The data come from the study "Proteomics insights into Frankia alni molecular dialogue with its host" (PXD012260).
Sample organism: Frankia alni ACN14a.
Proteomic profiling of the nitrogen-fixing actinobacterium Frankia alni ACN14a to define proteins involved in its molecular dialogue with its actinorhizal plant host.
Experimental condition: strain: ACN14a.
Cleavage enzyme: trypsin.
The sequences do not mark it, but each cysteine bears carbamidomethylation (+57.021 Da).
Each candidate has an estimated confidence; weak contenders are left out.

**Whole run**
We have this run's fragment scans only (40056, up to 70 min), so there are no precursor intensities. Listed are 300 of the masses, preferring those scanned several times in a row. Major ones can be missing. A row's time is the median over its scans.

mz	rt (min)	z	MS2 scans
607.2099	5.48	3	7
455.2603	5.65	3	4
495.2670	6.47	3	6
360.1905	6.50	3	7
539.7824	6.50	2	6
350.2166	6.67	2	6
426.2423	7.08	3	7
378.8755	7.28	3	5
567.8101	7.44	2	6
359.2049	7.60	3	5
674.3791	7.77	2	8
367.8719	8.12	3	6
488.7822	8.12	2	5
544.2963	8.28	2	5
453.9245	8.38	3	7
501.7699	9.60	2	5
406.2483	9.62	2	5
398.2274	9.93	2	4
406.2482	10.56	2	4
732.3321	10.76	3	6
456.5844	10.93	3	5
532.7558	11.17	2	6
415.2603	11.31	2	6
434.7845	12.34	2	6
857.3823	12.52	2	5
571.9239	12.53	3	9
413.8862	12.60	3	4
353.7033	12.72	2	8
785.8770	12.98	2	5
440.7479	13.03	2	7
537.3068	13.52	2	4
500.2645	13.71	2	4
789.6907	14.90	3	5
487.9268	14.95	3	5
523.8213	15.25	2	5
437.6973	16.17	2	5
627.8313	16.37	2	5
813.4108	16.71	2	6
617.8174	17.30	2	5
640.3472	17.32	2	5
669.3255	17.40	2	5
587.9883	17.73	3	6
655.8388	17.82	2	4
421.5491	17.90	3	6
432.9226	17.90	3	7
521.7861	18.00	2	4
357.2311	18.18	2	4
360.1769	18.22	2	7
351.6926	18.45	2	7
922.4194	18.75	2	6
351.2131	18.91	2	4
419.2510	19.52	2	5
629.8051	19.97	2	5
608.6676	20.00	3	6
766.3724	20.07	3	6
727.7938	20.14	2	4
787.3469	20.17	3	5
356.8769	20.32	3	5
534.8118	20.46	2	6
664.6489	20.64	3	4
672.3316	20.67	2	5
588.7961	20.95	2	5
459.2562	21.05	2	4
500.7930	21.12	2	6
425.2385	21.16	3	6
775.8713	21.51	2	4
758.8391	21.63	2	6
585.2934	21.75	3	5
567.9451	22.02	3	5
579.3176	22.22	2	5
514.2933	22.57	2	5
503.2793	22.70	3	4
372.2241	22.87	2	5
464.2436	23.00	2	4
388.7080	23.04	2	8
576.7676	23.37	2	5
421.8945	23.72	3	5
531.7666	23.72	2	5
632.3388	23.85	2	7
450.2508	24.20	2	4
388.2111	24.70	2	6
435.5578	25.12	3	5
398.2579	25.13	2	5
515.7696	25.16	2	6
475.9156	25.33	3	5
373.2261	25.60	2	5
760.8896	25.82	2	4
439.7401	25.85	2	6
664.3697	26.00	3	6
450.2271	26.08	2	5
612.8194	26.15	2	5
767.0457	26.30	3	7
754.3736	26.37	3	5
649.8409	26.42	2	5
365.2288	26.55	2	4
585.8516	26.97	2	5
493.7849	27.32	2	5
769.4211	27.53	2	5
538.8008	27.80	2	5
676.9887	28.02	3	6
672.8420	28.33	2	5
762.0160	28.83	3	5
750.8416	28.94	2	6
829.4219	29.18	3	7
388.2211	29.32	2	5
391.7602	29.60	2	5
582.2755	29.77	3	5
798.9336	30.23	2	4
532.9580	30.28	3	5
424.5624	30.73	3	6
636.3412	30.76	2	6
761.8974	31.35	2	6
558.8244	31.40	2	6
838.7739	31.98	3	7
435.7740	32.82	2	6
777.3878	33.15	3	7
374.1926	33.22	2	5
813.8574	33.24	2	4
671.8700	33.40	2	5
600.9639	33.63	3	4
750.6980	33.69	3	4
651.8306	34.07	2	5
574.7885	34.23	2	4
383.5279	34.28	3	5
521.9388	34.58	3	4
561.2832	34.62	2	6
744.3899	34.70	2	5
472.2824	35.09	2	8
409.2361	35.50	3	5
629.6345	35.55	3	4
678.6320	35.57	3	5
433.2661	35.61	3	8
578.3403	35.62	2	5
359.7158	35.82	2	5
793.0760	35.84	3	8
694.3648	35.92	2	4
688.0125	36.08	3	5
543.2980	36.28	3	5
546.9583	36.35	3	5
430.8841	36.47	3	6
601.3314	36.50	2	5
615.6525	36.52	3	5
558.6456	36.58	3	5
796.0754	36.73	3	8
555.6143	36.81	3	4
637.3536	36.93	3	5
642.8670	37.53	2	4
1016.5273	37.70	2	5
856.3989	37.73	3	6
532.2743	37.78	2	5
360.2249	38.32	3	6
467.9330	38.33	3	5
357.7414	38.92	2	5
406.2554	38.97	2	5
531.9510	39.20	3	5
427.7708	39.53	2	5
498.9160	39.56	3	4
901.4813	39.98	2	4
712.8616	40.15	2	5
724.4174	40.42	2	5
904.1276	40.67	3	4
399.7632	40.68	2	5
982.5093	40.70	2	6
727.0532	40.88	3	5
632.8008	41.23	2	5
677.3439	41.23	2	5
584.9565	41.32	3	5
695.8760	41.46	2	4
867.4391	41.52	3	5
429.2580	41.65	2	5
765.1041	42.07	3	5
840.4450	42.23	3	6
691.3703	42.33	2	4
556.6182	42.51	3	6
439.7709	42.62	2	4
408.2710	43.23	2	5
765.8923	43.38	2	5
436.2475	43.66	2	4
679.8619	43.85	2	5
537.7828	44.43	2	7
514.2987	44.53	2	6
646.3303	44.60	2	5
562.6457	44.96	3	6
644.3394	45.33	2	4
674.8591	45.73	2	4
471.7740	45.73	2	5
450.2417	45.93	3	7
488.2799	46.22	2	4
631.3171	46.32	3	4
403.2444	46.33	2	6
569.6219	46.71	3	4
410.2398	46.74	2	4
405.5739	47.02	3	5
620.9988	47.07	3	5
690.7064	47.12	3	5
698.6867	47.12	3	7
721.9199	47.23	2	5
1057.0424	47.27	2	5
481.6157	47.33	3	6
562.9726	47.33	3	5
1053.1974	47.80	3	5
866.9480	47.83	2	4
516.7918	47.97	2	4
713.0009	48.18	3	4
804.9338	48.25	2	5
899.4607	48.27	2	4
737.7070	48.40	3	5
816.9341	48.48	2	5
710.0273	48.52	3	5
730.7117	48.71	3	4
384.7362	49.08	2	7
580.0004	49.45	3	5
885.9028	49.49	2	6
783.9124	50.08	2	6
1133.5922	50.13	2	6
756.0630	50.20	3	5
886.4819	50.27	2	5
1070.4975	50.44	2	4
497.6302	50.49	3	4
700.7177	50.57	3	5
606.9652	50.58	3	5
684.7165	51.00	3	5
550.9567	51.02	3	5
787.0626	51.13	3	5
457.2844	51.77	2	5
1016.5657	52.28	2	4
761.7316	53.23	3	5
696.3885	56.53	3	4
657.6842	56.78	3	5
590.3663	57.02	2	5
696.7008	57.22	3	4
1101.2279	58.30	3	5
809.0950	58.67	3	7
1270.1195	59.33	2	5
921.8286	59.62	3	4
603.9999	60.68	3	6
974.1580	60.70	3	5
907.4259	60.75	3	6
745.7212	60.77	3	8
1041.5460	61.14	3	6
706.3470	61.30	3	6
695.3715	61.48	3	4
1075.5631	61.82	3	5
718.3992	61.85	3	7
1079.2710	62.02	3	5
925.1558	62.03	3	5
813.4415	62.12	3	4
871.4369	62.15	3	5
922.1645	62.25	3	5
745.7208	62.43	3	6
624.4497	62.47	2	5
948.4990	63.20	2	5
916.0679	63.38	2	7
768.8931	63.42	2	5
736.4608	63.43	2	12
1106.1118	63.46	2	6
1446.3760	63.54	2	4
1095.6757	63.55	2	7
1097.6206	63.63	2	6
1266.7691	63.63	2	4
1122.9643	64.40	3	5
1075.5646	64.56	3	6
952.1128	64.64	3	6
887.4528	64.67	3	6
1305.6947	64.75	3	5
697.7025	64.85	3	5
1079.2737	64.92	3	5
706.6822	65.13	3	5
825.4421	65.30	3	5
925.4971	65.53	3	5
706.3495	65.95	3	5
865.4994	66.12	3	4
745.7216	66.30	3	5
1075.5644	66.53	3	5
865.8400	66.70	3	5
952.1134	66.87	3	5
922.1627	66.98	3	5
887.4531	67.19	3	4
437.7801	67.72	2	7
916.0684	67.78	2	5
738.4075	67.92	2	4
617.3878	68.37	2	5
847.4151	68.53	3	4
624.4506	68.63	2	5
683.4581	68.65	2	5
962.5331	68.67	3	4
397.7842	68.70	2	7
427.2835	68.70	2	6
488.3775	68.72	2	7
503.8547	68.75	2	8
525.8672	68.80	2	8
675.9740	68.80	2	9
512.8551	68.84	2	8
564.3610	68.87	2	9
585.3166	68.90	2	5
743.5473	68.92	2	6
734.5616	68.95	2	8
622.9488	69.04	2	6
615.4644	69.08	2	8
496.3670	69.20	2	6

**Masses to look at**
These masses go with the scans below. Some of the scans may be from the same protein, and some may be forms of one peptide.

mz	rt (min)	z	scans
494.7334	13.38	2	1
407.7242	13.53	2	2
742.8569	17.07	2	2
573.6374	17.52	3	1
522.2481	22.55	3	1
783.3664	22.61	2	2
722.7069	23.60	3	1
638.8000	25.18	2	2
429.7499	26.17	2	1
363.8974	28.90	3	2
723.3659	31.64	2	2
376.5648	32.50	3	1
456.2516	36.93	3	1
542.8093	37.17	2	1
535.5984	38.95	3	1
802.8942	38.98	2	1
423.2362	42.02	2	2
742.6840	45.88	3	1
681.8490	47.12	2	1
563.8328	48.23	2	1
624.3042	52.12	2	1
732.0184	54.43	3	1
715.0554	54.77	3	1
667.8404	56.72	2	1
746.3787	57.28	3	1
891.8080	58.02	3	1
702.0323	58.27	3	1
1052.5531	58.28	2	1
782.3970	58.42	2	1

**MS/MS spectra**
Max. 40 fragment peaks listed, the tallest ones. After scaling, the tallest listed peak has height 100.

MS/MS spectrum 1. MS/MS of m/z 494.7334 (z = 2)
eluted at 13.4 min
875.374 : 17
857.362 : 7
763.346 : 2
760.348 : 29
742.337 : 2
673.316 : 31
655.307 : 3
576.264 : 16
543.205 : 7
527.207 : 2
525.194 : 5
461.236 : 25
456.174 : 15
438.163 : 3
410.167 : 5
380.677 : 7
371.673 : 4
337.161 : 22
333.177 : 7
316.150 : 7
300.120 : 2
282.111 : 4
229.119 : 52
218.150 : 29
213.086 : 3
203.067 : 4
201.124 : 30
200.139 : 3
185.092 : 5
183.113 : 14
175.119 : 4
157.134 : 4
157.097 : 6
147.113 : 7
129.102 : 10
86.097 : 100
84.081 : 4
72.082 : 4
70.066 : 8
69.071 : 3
Fragment annotation: y1 147.113, y2 218.150, y3 333.177, y5 461.236, y6 576.264, y7 673.316, y7^2+ 337.161, y8 760.348, y8^2+ 380.677, y9 875.374, b2 229.119, b3 316.150, y1-H2O 129.102, y2-H2O 200.139, y7-H2O 655.307, y8-H2O 742.337, y8-H2O^2+ 371.673, y9-H2O 857.362, a2 201.124, int. SP-CO 157.097, int. SP 185.092, int. DS 203.067, int. PD 213.086, int. DSP-H2O 282.111, int. DSP 300.120, int. PDGAD 456.174, int. PDGADA 527.207, Imm-P 70.066, Imm-K-NH3 84.081, Imm-L/I 86.097
Top hit: IDSPDGADAK (99%)
From: Plasmid partitioning protein (FRAAL0639, Q0RSZ0)

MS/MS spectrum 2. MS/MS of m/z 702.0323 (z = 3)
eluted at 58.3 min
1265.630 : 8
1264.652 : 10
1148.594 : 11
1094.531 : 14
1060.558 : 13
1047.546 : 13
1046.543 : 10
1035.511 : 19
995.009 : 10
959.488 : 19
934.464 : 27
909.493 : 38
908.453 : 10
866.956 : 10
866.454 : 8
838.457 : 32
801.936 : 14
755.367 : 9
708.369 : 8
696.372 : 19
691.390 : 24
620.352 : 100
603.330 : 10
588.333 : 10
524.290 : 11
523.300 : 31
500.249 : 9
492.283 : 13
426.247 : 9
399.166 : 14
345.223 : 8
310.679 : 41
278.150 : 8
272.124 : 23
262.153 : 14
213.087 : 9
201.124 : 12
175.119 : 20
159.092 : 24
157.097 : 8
Fragment annotation: y1 175.119, y4 426.247, y5 523.300, y5^2+ 262.153, y6 620.352, y6^2+ 310.679, y7 691.390, y8 838.457, y9 909.493, b5 500.249, b7 696.372, b9 908.453, b10 1094.531, y6-NH3 603.330, int. PD 213.087, int. PDW 399.166, int. PPTPV 492.283, Imm-W 159.092
Top hit: FGPPTPVPDWVAFAPPGPPR via the M+2 peak (99%)
From: Restriction endonuclease type IV Mrr domain-containing protein (FRAAL3325, Q0RKI9)

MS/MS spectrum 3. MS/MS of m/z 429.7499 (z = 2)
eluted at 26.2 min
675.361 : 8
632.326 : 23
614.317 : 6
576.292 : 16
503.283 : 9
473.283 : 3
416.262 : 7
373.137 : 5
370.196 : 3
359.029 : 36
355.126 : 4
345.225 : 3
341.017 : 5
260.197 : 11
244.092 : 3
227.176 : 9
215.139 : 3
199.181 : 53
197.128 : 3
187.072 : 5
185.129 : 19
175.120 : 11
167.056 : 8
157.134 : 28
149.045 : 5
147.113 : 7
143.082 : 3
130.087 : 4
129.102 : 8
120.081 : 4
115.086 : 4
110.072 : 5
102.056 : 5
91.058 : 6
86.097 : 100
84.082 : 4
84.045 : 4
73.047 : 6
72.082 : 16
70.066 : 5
Fragment annotation: y1 147.113, y2 260.197, y5 503.283, y6 632.326, b2 227.176, y1-H2O 129.102, y1-NH3 130.087, y6-H2O 614.317, a2 199.181, int. EG 187.072, int. EGG 244.092, int. EGGE 373.137, Imm-E-H2O 84.045, Imm-K-NH3 84.082, Imm-L/I 86.097, Imm-E 102.056
Top hit: LIEGGELK (98%)
From: Restriction endonuclease type IV Mrr domain-containing protein (FRAAL3325, Q0RKI9)
Further peaks fit a co-eluting peptide: ALVCAAVR (2+, m/z 430.24): y1 175.120, b2 185.129, y3 345.225, y4 416.262, y5 576.292, y6 675.361

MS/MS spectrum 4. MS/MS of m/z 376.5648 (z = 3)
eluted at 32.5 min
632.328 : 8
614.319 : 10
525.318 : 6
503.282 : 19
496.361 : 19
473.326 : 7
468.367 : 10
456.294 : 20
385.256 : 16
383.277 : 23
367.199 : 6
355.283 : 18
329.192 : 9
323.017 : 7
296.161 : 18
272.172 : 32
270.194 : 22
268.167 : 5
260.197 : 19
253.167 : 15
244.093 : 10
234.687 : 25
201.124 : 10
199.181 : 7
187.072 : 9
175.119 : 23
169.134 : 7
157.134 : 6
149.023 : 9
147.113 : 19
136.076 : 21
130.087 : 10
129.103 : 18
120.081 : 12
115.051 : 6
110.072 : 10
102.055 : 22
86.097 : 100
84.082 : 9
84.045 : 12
Relative to scan 3, this peptide measures about 269.19 Da heavier. Shared peaks include scan 3's y1, y2, y5 and y6. Shifted by that mass: that scan's b2 to 496.361 (b4 here).
Fragment annotation: y1 147.113, y2 260.197, y5 503.282, y6 632.328, b2 270.194, b3 383.277, b4 496.361, y1-H2O 129.103, y1-NH3 130.087, y6-H2O 614.319, b2-NH3 253.167, a3 355.283, a4 468.367, int. GG 115.051, int. EG 187.072, int. EGG 244.093, Imm-E-H2O 84.045, Imm-K-NH3 84.082, Imm-L/I 86.097, Imm-E 102.055
Top hit: IRLIEGGELK (99%)
From: Restriction endonuclease type IV Mrr domain-containing protein (FRAAL3325, Q0RKI9)

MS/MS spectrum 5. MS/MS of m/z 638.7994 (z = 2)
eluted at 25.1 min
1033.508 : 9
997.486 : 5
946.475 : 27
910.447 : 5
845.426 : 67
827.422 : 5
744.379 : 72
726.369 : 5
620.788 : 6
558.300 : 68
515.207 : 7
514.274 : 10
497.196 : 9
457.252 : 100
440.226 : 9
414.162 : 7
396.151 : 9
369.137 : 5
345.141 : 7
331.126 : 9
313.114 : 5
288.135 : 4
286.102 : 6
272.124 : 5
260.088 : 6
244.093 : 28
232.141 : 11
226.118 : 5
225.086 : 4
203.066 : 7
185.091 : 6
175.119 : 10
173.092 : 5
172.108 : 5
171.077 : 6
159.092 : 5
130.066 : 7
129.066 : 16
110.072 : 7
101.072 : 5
Fragment annotation: y1 175.119, y2 232.141, y4 457.252, y5 558.300, y6 744.379, y7 845.426, y8 946.475, y9 1033.508, b2 129.066, b3 244.093, b4 331.126, y4-NH3 440.226, y6-H2O 726.369, y7-H2O 827.422, b4-H2O 313.114, b5-H2O 414.162, b6-H2O 515.207, a2 101.072, int. DS 203.066, int. PQ 226.118, int. GDS 260.088, int. TW 288.135, Imm-W 159.092
Top hit: AGDSTTWTPQGR (99%)
From: Thiolase, lipid-transfer protein (FRAAL3848, Q0RJ24)

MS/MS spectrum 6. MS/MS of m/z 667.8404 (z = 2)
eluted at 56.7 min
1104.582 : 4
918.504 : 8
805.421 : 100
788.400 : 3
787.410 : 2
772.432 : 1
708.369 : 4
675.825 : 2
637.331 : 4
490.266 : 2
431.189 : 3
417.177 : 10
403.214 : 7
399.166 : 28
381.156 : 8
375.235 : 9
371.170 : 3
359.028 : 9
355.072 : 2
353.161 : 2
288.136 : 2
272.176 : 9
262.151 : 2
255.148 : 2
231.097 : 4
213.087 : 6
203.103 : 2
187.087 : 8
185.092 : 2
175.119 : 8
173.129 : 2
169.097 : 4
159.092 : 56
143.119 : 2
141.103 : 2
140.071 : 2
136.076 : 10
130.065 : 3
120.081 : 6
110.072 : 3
Fragment annotation: y1 175.119, y2 262.151, y3 375.235, y4 490.266, y5 637.331, y6 708.369, y7 805.421, y7^2+ 403.214, y8 918.504, y9 1104.582, b2 231.097, b3 417.177, y7-H2O 787.410, y7-NH3 788.400, b2-H2O 213.087, b3-H2O 399.166, a2 203.103, int. PA-CO 141.103, int. PA 169.097, int. TW 288.136, Imm-F 120.081, Imm-W 159.092
Top hit: ETWIPAFDLSR (99%)
From: Restriction endonuclease type IV Mrr domain-containing protein (FRAAL3325, Q0RKI9)

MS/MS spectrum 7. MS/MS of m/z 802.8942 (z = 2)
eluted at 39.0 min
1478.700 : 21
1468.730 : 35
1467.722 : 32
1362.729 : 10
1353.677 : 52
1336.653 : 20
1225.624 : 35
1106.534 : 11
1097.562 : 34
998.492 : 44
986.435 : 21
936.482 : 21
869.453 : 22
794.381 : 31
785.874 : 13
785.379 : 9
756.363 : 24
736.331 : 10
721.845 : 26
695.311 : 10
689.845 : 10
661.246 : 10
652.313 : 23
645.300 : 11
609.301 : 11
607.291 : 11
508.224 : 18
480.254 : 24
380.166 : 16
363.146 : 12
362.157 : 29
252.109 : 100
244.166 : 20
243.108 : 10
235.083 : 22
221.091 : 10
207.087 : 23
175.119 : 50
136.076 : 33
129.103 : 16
Fragment annotation: y1 175.119, y4 480.254, y5 609.301, y6 756.363, y7 869.453, y8 998.492, y9 1097.562, y10 1225.624, y11 1353.677, y12 1467.722, b2 252.109, b3 380.166, b4 508.224, b5 607.291, b6 736.331, y11-NH3 1336.653, b2-NH3 235.083, b3-H2O 362.157, b3-NH3 363.146, precursor-NH3^2+ 794.381, int. NQ 243.108, Imm-Y 136.076, y12 isotope 1468.730
Top hit: HNQQVELFEAAYR (99%)
From: Restriction endonuclease type IV Mrr domain-containing protein (FRAAL3325, Q0RKI9)

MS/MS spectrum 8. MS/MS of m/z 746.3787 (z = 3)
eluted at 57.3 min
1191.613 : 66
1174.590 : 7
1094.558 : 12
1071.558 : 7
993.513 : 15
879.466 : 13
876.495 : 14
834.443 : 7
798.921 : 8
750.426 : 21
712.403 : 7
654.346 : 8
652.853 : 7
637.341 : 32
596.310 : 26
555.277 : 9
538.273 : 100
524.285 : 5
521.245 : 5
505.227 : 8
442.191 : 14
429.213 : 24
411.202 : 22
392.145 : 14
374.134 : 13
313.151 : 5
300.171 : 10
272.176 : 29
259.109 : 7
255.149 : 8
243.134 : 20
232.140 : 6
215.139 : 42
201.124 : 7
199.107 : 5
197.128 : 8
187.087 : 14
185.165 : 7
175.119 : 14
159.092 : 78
Fragment annotation: y1 175.119, y4 538.273, y5 637.341, y6 750.426, y7 879.466, y8 993.513, y9 1094.558, y10 1191.613, y10^2+ 596.310, y11^2+ 652.853, b2 243.134, b3 429.213, y4-NH3 521.245, y10-NH3 1174.590, b3-H2O 411.202, b4-H2O 524.285, a2 215.139, int. VP 197.128, int. PT 199.107, int. IW-CO 272.176, int. IW 300.171, int. PTN 313.151, int. EFD-H2O 374.134, int. EFD 392.145, int. PTNE 442.191, int. IEFD 505.227, int. PTNEI 555.277, int. PTNEIV 654.346, Imm-W 159.092
Top hit: EIWIEFDLPTNEIVPHER (99%)
From: Restriction endonuclease type IV Mrr domain-containing protein (FRAAL3325, Q0RKI9)

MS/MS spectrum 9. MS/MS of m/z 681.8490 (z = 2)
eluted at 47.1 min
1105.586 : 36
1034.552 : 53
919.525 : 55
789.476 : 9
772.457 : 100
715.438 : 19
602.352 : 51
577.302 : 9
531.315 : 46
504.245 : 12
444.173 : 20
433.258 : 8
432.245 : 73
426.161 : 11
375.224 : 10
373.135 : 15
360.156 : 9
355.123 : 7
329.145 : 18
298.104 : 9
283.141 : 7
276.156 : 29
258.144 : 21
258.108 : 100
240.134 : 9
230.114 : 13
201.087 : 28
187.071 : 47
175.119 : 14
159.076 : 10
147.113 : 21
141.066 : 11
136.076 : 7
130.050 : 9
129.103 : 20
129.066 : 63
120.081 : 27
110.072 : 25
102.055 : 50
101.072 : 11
Fragment annotation: y1 147.113, y2 276.156, y3 375.224, y4 432.245, y5 531.315, y6 602.352, y7 715.438, y8 772.457, y9 919.525, y10 1034.552, y11 1105.586, b2 129.066, b3 258.108, b4 329.145, b5 444.173, y1-H2O 129.103, y2-H2O 258.144, b5-H2O 426.161, a2 101.072, a3 230.114, int. GE-CO 159.076, int. GE 187.071, int. EA 201.087, int. GEAD 373.135, Imm-E 102.055, Imm-F 120.081
Top hit: AGEADFGLAVGVEK (99%)
From: Thiolase, lipid-transfer protein (FRAAL3848, Q0RJ24)

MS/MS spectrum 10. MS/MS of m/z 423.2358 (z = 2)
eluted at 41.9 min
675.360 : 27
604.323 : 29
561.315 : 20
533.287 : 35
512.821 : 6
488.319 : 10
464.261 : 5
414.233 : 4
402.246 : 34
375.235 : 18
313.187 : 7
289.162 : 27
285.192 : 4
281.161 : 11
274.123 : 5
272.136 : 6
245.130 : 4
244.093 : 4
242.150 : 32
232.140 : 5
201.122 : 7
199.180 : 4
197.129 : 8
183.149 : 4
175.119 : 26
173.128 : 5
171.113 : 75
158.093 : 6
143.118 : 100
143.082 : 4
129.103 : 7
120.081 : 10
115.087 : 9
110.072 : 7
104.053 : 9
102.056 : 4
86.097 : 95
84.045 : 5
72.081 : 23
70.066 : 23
Fragment annotation: y1 175.119, y2 232.140, y3 289.162, y4 402.246, y5 533.287, y6 604.323, y7 675.360, b2 171.113, b3 242.150, b4 313.187, y1-NH3 158.093, y3-NH3 272.136, a2 143.118, a4 285.192, precursor-H2O^2+ 414.233, int. AA-CO 115.087, int. AA 143.082, int. ML 245.130, int. AAM 274.123, Imm-L/I 86.097, Imm-M 104.053
Top hit: GLAAMLGGR (99%)
From: Restriction endonuclease type IV Mrr domain-containing protein (FRAAL3325, Q0RKI9)

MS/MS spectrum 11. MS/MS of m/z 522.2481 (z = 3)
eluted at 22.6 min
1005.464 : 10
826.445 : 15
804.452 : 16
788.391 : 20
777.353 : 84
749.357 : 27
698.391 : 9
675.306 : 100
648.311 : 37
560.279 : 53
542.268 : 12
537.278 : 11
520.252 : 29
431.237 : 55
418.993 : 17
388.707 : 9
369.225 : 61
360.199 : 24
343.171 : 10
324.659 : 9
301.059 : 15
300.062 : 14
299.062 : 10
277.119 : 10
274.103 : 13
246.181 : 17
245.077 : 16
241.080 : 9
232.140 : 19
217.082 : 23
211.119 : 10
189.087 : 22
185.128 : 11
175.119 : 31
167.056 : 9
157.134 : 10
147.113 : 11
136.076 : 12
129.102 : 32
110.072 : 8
Fragment annotation: y1 175.119, y2 232.140, y3 360.199, y4 431.237, y5 560.279, y6 675.306, y7 788.391, b4 520.252, b5 648.311, b5^2+ 324.659, b6 777.353, b8 1005.464, y3-NH3 343.171, y5-H2O 542.268, b2-NH3 211.119, a6 749.357, int. DE-CO 217.082, int. DE 245.077, Imm-Y 136.076
Top hit: ARYEQELDEAQGR (99%)
From: Restriction endonuclease type IV Mrr domain-containing protein (FRAAL3325, Q0RKI9)

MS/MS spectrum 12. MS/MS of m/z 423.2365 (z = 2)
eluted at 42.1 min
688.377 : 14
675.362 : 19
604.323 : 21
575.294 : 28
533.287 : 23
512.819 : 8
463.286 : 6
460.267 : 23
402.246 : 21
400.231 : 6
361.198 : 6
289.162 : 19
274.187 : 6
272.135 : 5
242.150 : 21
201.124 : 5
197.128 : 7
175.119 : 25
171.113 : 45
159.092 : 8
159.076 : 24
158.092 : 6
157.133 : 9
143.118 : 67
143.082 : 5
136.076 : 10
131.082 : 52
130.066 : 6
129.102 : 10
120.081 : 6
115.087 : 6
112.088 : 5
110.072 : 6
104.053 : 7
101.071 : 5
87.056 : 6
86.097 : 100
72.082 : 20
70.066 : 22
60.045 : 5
Same precursor as scan 10 and at about the same time. The peaks in common include scan 10's b2, b3, y1, y3, y4, y5, y6 and y7.
Fragment annotation: y1 175.119, y3 289.162, y4 402.246, y5 533.287, y6 604.323, y7 675.362, b2 171.113, b3 242.150, y1-NH3 158.092, y3-NH3 272.135, a2 143.118, int. AA-CO 115.087, int. AA 143.082, Imm-L/I 86.097, Imm-M 104.053, Imm-R-NH3 112.088
Top hit: GLAAMLGGR (99%)
From: Restriction endonuclease type IV Mrr domain-containing protein (FRAAL3325, Q0RKI9)

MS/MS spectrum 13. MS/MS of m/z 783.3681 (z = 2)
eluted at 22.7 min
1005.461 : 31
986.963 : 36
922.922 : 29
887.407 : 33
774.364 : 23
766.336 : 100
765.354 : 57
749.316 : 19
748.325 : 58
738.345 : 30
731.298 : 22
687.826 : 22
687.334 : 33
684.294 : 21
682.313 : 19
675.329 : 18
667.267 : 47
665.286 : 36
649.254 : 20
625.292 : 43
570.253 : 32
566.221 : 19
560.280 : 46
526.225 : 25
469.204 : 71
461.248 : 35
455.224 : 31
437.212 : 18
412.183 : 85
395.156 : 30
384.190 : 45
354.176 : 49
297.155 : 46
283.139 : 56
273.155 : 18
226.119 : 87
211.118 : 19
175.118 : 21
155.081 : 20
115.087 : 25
Fragment annotation: y1 175.118, y5 560.280, b8 1005.461, y12-H2O^2+ 738.345, b2-NH3 211.118, b7-NH3^2+ 437.212, precursor-NH3^2+ 774.364
Top hit: ARYEQELDEAQGR via the M+1 peak (40%) / another sequence or form (60%)
From: Restriction endonuclease type IV Mrr domain-containing protein (FRAAL3325, Q0RKI9), if the peptide is right

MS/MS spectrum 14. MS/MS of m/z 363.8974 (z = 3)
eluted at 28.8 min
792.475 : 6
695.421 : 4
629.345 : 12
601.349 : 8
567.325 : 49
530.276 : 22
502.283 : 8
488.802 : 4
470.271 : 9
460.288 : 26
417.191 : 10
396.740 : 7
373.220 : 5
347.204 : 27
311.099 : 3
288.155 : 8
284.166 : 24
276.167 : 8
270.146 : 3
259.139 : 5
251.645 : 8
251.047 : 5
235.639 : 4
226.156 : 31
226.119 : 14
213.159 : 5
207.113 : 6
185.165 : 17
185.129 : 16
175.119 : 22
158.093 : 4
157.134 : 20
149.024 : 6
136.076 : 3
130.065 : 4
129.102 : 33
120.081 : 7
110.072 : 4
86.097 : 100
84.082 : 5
Fragment annotation: y1 175.119, y2 276.167, y3 373.220, y4 470.271, y4^2+ 235.639, y5 567.325, y5^2+ 284.166, y6 695.421, y7 792.475, y7^2+ 396.740, y9^2+ 488.802, b2 185.129, y1-NH3 158.093, y2-NH3 259.139, a2 157.134, int. PK 226.156, Imm-K-NH3 84.082, Imm-L/I 86.097
Top hit: IALPKPPPTR (99%)
From: Restriction endonuclease type IV Mrr domain-containing protein (FRAAL3325, Q0RKI9)
Further peaks fit a co-eluting peptide: MRELVLATR (3+, m/z 363.55): y3 347.204, b3 417.191, y4 460.288, b4 530.276, b5 629.345

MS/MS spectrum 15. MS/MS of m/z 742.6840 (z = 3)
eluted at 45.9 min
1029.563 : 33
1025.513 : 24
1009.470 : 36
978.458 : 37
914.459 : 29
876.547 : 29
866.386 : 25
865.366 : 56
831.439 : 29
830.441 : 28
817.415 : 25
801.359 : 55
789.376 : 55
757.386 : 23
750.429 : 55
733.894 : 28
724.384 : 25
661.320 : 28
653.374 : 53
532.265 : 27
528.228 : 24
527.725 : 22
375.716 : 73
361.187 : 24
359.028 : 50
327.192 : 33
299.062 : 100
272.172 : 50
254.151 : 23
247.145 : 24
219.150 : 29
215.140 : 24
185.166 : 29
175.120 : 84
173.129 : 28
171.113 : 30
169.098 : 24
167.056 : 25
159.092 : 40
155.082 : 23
Fragment annotation: y1 175.120, y4 532.265, y7 865.366, y8 978.458, y14^2+ 789.376, b2 171.113, y14-CH4SO^2+ 757.386, b3-H2O 254.151
Top hit: IGTETM(ox)PGVFAQIGM(ox)EYGHR (90%)
From: Thiolase, lipid-transfer protein (FRAAL3848, Q0RJ24)

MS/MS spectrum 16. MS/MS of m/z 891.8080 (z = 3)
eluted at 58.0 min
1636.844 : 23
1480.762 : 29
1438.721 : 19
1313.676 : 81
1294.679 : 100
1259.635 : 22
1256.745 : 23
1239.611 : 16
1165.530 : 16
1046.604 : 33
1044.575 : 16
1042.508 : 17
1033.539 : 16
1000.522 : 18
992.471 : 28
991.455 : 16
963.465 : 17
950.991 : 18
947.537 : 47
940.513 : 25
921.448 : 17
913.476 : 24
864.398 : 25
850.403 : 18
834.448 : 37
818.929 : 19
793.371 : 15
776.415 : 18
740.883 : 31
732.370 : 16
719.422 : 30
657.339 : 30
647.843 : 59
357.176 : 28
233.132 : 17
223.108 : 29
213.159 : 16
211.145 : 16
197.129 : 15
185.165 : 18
Fragment annotation: y8 776.415, y9 913.476, y13 1294.679, y13^2+ 647.843, y14 1480.762, y14^2+ 740.883, y16 1636.844, y16^2+ 818.929, y14-NH3^2+ 732.370, b19-H2O^2+ 940.513
Top hit: WAGPASAALLVGVWPGNLHSALDATAK (60%) / another sequence or form (40%)
From: DoxX family protein (FRAAL4142, Q0RI87), if the peptide is right

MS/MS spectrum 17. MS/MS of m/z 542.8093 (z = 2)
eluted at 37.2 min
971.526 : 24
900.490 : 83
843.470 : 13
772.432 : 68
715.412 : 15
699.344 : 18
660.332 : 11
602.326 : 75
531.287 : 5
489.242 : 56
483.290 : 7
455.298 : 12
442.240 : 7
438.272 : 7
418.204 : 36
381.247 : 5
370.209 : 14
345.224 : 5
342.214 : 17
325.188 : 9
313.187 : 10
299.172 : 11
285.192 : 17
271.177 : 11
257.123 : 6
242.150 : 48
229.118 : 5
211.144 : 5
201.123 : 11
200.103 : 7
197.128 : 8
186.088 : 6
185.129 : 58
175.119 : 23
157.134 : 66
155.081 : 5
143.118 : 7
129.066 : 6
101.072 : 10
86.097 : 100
Fragment annotation: y1 175.119, y4 418.204, y5 489.242, y6 602.326, y7 715.412, y8 772.432, y9 843.470, y10 900.490, y11 971.526, b2 185.129, b3 242.150, b4 313.187, b5 370.209, b6 483.290, y10-NH3^2+ 442.240, a2 157.134, a4 285.192, a5 342.214, a6 455.298, int. AG-CO 101.072, int. AG 129.066, int. GAG 186.088, int. AGA 200.103, int. AGAG 257.123, int. GAGL 299.172, Imm-L/I 86.097
Top hit: LAGAGLLAGGER (99%)
From: Thiolase, lipid-transfer protein (FRAAL3848, Q0RJ24)

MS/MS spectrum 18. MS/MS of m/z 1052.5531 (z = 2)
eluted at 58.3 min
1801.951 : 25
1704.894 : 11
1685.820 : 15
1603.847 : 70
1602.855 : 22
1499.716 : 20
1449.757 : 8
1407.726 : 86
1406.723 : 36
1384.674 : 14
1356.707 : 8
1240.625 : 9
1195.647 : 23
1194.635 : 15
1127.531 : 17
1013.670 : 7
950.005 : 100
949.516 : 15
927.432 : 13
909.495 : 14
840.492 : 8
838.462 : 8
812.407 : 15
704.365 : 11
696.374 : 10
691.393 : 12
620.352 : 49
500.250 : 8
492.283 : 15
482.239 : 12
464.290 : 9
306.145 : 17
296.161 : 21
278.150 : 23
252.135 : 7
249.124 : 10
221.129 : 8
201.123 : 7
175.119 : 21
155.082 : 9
Fragment annotation: y1 175.119, y6 620.352, y7 691.393, y8 838.462, y9 909.495, y11 1194.635, y13 1406.723, y15 1602.855, y18^2+ 949.516, b5 500.250, b7 696.374, b5-H2O 482.239, int. GPP 252.135, int. PPT-H2O 278.150, int. PPT 296.161, int. PPTPV 492.283, y11 isotope 1195.647, y13 isotope 1407.726, y15 isotope 1603.847
Top hit: FGPPTPVPDWVAFAPPGPPR via the M+2 peak (90%)
From: Restriction endonuclease type IV Mrr domain-containing protein (FRAAL3325, Q0RKI9)

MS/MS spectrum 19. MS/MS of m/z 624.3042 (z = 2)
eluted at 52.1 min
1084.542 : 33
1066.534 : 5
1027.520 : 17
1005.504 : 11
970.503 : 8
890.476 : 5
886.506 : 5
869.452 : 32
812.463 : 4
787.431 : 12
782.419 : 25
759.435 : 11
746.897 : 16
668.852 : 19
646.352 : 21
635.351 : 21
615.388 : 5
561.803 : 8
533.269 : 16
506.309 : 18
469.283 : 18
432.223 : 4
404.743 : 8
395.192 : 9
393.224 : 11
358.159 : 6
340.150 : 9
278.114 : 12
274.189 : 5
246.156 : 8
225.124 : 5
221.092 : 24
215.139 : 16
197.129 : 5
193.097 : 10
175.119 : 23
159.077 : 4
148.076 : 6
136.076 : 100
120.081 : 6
Fragment annotation: y1 175.119, y2 246.156, y3 393.224, y4 506.309, y5 635.351, y6 782.419, y7 869.452, y8 970.503, y9 1027.520, y10 1084.542, b2 221.092, b3 278.114, y10-H2O 1066.534, a2 193.097, int. GT 159.077, Imm-F 120.081, Imm-Y 136.076
Top hit: YGGTSFELFAR (99%)
From: Thiolase, lipid-transfer protein (FRAAL3848, Q0RJ24)

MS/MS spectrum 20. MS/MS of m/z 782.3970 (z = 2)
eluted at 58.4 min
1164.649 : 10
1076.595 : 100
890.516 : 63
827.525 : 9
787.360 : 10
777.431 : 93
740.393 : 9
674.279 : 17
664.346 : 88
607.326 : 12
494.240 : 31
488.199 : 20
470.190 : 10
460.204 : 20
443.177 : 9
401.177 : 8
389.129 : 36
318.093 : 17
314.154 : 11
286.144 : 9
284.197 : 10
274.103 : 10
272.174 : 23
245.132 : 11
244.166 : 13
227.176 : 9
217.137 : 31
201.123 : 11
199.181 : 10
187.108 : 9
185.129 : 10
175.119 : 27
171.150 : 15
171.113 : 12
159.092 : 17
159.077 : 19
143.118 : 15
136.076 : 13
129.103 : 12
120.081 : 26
Fragment annotation: y1 175.119, y4 494.240, y5 607.326, y6 664.346, y7 777.431, y8 890.516, y9 1076.595, b2 159.077, b3 274.103, b4 389.129, b5 488.199, b6 674.279, b7 787.360, b5-H2O 470.190, a5 460.204, int. LG-CO 143.118, int. LG 171.113, int. IL-CO 199.181, int. IS 201.123, int. IL 227.176, int. ILG 284.197, int. SDD 318.093, Imm-W 159.092
Top hit: ASDDVWILGISMTR (99%)
From: Thiolase, lipid-transfer protein (FRAAL3848, Q0RJ24)

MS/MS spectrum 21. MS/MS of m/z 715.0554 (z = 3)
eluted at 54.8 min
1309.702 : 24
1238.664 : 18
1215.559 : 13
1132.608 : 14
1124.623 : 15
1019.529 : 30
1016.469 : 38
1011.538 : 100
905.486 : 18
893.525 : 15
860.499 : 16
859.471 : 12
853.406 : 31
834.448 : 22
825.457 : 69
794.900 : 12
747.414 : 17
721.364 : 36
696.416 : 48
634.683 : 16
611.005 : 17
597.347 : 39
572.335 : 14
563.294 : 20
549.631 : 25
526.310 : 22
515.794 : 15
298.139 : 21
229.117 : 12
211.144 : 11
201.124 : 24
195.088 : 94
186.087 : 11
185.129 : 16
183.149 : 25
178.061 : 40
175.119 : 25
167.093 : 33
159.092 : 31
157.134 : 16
Fragment annotation: y1 175.119, y4 526.310, y5 597.347, y6 696.416, y7 825.457, y8 1011.538, y9 1124.623, y10 1238.664, y11 1309.702, b2 195.088, b6 563.294, b8 721.364, b9 834.448, b10 905.486, b11 1019.529, b12 1132.608, a2 167.093, int. IA-CO 157.134, int. PI-CO 183.149, int. IA 185.129, int. AN 186.087, int. IS 201.124, int. PI 211.144, int. EV 229.117, Imm-W 159.092
Top hit: GHPISATGIANIWEVATHLR (99%)
From: Thiolase, lipid-transfer protein (FRAAL3848, Q0RJ24)

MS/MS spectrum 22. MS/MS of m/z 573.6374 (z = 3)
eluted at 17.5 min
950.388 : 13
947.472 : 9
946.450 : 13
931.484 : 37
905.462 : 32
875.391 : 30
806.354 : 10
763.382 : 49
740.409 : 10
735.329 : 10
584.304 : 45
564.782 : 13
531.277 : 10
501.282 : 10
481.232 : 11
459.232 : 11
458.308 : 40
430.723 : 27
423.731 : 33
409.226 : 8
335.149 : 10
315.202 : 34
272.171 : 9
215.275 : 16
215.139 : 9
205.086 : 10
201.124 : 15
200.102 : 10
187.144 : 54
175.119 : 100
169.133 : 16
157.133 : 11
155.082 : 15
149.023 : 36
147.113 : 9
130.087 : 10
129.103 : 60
Fragment annotation: no assignments
Top hit: no peptide assigned

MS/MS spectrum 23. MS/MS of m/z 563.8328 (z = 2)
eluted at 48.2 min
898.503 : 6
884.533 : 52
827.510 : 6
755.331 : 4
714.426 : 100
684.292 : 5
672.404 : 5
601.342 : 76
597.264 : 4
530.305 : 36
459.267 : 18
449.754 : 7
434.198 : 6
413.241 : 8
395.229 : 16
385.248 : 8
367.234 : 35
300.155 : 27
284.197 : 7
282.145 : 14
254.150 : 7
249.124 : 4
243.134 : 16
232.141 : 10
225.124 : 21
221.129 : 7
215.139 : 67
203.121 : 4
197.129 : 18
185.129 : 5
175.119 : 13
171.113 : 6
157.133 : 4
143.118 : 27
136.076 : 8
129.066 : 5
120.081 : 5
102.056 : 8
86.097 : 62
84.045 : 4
Fragment annotation: y1 175.119, y4 459.267, y5 530.305, y6 601.342, y7 714.426, y8 827.510, y9 884.533, b2 243.134, b3 300.155, b4 413.241, b2-H2O 225.124, b3-H2O 282.145, b4-H2O 395.229, a1 102.056, a2 215.139, a4 385.248, int. AG 129.066, int. IG-CO 143.118, int. LA-CO 157.133, int. IG 171.113, int. LA 185.129, int. IGI 284.197, Imm-E-H2O 84.045, Imm-L/I 86.097
Top hit: EIGILAAGNLR (99%)
From: Thiolase, lipid-transfer protein (FRAAL3848, Q0RJ24)
Further peaks fit a co-eluting peptide: TFINDTLEASYSDGR (3+, m/z 563.60): y2 232.141, b2 249.124, y4 434.198, y5 597.264, y6 684.292, y7 755.331

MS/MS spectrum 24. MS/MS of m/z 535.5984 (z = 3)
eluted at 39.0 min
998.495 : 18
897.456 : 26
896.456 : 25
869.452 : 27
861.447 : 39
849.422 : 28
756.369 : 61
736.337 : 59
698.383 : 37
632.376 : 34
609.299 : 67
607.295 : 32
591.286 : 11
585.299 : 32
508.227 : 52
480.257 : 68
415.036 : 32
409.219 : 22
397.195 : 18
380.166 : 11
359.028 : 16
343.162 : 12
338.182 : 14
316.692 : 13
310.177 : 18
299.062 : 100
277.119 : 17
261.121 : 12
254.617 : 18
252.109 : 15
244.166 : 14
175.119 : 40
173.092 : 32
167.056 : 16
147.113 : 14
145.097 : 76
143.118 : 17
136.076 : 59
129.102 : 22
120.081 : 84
The same neutral mass as scan 7, in a different charge state and at about the same time. Shared peaks include scan 7's b5, b6, y1, y4, y5, y6, y7 and y8.
Fragment annotation: y1 175.119, y2 338.182, y3 409.219, y4 480.257, y5 609.299, y6 756.369, y7 869.452, y8 998.495, b2 252.109, b3 380.166, b4 508.227, b4^2+ 254.617, b5 607.295, b6 736.337, b7 849.422, y5-H2O 591.286, int. FE 277.119, Imm-F 120.081, Imm-Y 136.076
Top hit: HNQQVELFEAAYR (99%)
From: Restriction endonuclease type IV Mrr domain-containing protein (FRAAL3325, Q0RKI9)

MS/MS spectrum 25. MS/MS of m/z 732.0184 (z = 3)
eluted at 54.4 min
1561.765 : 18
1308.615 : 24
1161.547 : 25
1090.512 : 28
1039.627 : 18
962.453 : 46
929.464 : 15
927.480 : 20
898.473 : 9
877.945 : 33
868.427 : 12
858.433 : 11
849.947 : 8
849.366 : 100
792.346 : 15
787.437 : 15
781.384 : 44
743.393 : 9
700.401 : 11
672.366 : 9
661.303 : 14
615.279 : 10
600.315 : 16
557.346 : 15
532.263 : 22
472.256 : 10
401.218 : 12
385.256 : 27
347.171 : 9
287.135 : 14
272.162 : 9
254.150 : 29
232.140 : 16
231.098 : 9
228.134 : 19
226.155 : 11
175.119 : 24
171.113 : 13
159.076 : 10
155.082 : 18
Compared with scan 15, the neutral mass is about 32.00 Da lighter. The peaks in common include that scan's b2, y1 and y4.
Fragment annotation: y1 175.119, y4 532.263, y5 661.303, y6 792.346, y7 849.366, y8 962.453, y9 1090.512, y10 1161.547, y11 1308.615, y14 1561.765, y14^2+ 781.384, b2 171.113, b3 272.162, b3-H2O 254.150, b6-H2O 615.279, b9-H2O 868.427, int. PG 155.082, int. TE 231.098, int. FAQ 347.171, int. PGVF 401.218, int. PGVFA 472.256, int. PGVFAQ 600.315
Top hit: IGTETMPGVFAQIGMEYGHR (99%)
From: Thiolase, lipid-transfer protein (FRAAL3848, Q0RJ24)
Further peaks fit a co-eluting peptide: SAQLPPGGGQIFIADADAPTLR (3+, m/z 732.39): b2 159.076, b3 287.135, y6 672.366, y8 858.433, y9 929.464

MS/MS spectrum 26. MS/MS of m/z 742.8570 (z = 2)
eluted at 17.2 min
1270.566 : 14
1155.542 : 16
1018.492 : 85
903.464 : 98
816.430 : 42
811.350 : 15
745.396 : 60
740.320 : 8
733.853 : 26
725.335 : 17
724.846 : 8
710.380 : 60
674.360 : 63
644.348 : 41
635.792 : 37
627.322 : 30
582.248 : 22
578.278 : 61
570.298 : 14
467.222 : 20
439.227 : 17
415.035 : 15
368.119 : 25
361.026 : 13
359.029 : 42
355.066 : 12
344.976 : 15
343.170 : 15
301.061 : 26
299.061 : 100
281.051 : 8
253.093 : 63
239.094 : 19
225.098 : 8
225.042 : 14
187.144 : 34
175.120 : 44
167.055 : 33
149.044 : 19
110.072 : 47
Fragment annotation: y1 175.120, y7 674.360, y8 745.396, y9 816.430, y10 903.464, y11 1018.492, y12 1155.542, y12^2+ 578.278, y13 1270.566, y13^2+ 635.792, b4 467.222, b5 582.248, b7 740.320, b8 811.350, y3-NH3 343.170, a2 187.144, a4 439.227, precursor-H2O^2+ 733.853, int. DH-CO 225.098, int. DH 253.093, int. DHD 368.119, Imm-H 110.072
Top hit: TLDHDSAAGSVANAR (99%)
From: Plasmid partitioning protein (FRAAL0639, Q0RSZ0)

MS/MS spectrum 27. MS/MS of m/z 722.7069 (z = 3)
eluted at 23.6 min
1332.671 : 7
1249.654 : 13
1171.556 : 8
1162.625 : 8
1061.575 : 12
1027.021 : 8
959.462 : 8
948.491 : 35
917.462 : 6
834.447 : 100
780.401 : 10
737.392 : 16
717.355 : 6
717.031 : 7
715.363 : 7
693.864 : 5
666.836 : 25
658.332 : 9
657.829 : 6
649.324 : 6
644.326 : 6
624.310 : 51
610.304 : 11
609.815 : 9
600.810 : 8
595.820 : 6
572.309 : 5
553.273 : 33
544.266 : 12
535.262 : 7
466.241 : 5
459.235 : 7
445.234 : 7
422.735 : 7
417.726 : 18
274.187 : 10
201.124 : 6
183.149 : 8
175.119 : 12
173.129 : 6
Fragment annotation: y1 175.119, y3 466.241, y4 553.273, y5 624.310, y6 737.392, y7 834.447, y7^2+ 417.726, y8 948.491, y9 1061.575, y10 1162.625, y11 1249.654, y12^2+ 693.864, y18^2+ 1027.021, b2 201.124, b5 572.309, b7 780.401, b8 917.462, b8^2+ 459.235, b11^2+ 609.815, b12 1332.671, b12^2+ 666.836, b13^2+ 715.363, y4-H2O 535.262, b10-H2O^2+ 544.266, b11-H2O^2+ 600.810, b12-H2O^2+ 657.829, b12-NH3^2+ 658.332, a2 173.129, precursor-NH3^3+ 717.031
Top hit: ISEKNHAHSTLNPLASYQR (99%)
From: Thiolase, lipid-transfer protein (FRAAL3848, Q0RJ24)

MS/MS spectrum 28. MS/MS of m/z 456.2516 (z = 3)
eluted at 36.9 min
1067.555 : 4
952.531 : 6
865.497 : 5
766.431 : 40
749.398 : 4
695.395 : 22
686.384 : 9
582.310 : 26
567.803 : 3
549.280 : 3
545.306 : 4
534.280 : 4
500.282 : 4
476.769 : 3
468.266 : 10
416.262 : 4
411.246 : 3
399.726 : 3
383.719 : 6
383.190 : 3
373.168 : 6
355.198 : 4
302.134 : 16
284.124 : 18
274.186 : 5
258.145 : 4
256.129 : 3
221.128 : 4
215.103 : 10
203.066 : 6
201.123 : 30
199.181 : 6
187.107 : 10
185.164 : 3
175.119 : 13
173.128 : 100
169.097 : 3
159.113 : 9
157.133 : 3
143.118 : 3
Fragment annotation: y1 175.119, y2 274.186, y3 411.246, y4 468.266, y5 582.310, y6 695.395, y7 766.431, y7^2+ 383.719, y8 865.497, y9 952.531, y9^2+ 476.769, y10 1067.555, y10^2+ 534.280, b2 201.123, y7-NH3 749.398, a2 173.128, int. SV-CO 159.113, int. SV-H2O 169.097, int. SV 187.107, int. DS 203.066, int. VD 215.103, int. SVA 258.145, int. VDS-H2O 284.124, int. VDS 302.134, int. DSVA 373.168
Top hit: SLVDSVALNGHVR (99%)
From: Restriction endonuclease type IV Mrr domain-containing protein (FRAAL3325, Q0RKI9)

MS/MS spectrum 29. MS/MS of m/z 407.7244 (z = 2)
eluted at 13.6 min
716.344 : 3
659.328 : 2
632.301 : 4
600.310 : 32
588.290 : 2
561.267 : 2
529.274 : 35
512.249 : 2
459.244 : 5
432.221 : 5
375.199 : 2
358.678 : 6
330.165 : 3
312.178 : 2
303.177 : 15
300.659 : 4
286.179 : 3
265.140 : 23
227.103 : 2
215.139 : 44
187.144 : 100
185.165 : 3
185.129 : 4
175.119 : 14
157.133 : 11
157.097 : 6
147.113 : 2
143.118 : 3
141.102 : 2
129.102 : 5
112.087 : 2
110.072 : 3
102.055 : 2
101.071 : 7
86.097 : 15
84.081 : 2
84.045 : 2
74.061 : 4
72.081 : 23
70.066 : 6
Fragment annotation: y1 175.119, y2 303.177, y3 432.221, y4 529.274, y4^2+ 265.140, y5 600.310, y5^2+ 300.659, b2 215.139, b3 286.179, y4-NH3 512.249, a1 74.061, a2 187.144, int. LA-CO 157.133, int. LA 185.129, int. PE 227.103, Imm-P 70.066, Imm-E-H2O 84.045, Imm-L/I 86.097, Imm-Q 101.071, Imm-E 102.055, Imm-R-NH3 112.087
Top hit: TLAPEQR (99%)
From: Thiolase, lipid-transfer protein (FRAAL3848, Q0RJ24)
Further peaks fit a co-eluting peptide: VGAEFHR (2+, m/z 408.21): b2 157.097, y2 312.178, y3 459.244, y4 588.290, y5 659.328, y6 716.344

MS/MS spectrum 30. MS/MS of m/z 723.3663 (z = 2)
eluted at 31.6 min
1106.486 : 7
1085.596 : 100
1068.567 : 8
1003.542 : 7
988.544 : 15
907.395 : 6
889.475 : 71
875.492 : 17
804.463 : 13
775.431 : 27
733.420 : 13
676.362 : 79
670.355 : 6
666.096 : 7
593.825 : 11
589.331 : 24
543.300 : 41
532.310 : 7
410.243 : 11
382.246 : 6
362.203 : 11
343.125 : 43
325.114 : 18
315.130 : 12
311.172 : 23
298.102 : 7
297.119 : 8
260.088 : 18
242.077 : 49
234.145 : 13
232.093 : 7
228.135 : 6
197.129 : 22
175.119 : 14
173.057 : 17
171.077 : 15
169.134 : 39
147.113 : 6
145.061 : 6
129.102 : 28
Fragment annotation: y1 147.113, y2 234.145, y3 362.203, y5 532.310, y6 589.331, y7 676.362, y8 775.431, y9 889.475, y10 988.544, y11 1085.596, y11^2+ 543.300, y12^2+ 593.825, b2 173.057, b3 260.088, y1-H2O 129.102, y11-NH3 1068.567, b3-H2O 242.077, b4-H2O 343.125, a2 145.061, a3 232.093, int. PV-CO 169.134, int. PV 197.129, int. GGL 228.135, int. PVN 311.172, int. PVNV 410.243
Top hit: DGSTPVNVSGGLQSK (99%)
From: Thiolase, lipid-transfer protein (FRAAL3848, Q0RJ24)

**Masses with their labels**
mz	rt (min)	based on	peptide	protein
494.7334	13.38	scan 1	IDSPDGADAK	Plasmid partitioning protein (Q0RSZ0)
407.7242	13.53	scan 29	TLAPEQR	Thiolase, lipid-transfer protein (Q0RJ24)
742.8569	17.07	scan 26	TLDHDSAAGSVANAR	Plasmid partitioning protein (Q0RSZ0)
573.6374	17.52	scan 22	unlabelled	-
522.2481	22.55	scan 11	ARYEQELDEAQGR	Restriction endonuclease type IV Mrr domain-containing protein (Q0RKI9)
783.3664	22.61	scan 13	ARYEQELDEAQGR via the M+1 peak (only a guess)	Restriction endonuclease type IV Mrr domain-containing protein (Q0RKI9), if the peptide is right
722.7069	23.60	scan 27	ISEKNHAHSTLNPLASYQR	Thiolase, lipid-transfer protein (Q0RJ24)
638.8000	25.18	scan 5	AGDSTTWTPQGR	Thiolase, lipid-transfer protein (Q0RJ24)
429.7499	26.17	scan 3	LIEGGELK	Restriction endonuclease type IV Mrr domain-containing protein (Q0RKI9)
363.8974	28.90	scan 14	IALPKPPPTR	Restriction endonuclease type IV Mrr domain-containing protein (Q0RKI9)
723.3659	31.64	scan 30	DGSTPVNVSGGLQSK	Thiolase, lipid-transfer protein (Q0RJ24)
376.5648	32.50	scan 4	IRLIEGGELK	Restriction endonuclease type IV Mrr domain-containing protein (Q0RKI9)
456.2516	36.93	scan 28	SLVDSVALNGHVR	Restriction endonuclease type IV Mrr domain-containing protein (Q0RKI9)
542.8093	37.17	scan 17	LAGAGLLAGGER	Thiolase, lipid-transfer protein (Q0RJ24)
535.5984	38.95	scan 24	HNQQVELFEAAYR	Restriction endonuclease type IV Mrr domain-containing protein (Q0RKI9)
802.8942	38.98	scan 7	HNQQVELFEAAYR	Restriction endonuclease type IV Mrr domain-containing protein (Q0RKI9)
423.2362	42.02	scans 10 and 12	GLAAMLGGR	Restriction endonuclease type IV Mrr domain-containing protein (Q0RKI9)
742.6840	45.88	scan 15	IGTETM(ox)PGVFAQIGM(ox)EYGHR	Thiolase, lipid-transfer protein (Q0RJ24)
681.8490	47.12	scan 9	AGEADFGLAVGVEK	Thiolase, lipid-transfer protein (Q0RJ24)
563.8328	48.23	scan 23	EIGILAAGNLR	Thiolase, lipid-transfer protein (Q0RJ24)
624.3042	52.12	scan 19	YGGTSFELFAR	Thiolase, lipid-transfer protein (Q0RJ24)
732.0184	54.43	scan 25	IGTETMPGVFAQIGMEYGHR	Thiolase, lipid-transfer protein (Q0RJ24)
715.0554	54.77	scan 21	GHPISATGIANIWEVATHLR	Thiolase, lipid-transfer protein (Q0RJ24)
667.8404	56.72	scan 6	ETWIPAFDLSR	Restriction endonuclease type IV Mrr domain-containing protein (Q0RKI9)
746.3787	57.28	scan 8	EIWIEFDLPTNEIVPHER	Restriction endonuclease type IV Mrr domain-containing protein (Q0RKI9)
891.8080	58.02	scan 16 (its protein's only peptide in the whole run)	WAGPASAALLVGVWPGNLHSALDATAK (uncertain)	DoxX family protein (Q0RI87), if the peptide is right (rests on one peptide)
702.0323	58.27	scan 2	FGPPTPVPDWVAFAPPGPPR via the M+2 peak	Restriction endonuclease type IV Mrr domain-containing protein (Q0RKI9)
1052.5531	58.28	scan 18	FGPPTPVPDWVAFAPPGPPR via the M+2 peak	Restriction endonuclease type IV Mrr domain-containing protein (Q0RKI9)
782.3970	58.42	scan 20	ASDDVWILGISMTR	Thiolase, lipid-transfer protein (Q0RJ24)

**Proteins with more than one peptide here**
- Scans 1 and 26: 2 peptides of Plasmid partitioning protein (FRAAL0639, Q0RSZ0). These scans cover residues 88-102 and 118-127 of its 222 residues.
- Scans 2, 3, 4, 6, 7, 8, 10, 11, 12, 14, 18, 24 and 28: 10 peptides of Restriction endonuclease type IV Mrr domain-containing protein (FRAAL3325, Q0RKI9). These scans cover residues 39-91, 131-143, 181-198, 245-257, 446-455 and 468-477 of its 482 residues. Scan 13 may belong here too.
- Scans 5, 9, 15, 17, 19, 20, 21, 23, 25, 27, 29 and 30: 11 peptides of Thiolase, lipid-transfer protein (FRAAL3848, Q0RJ24). These scans cover residues 2-15, 45-55, 98-135, 146-195, 237-243 and 331-365 of its 400 residues.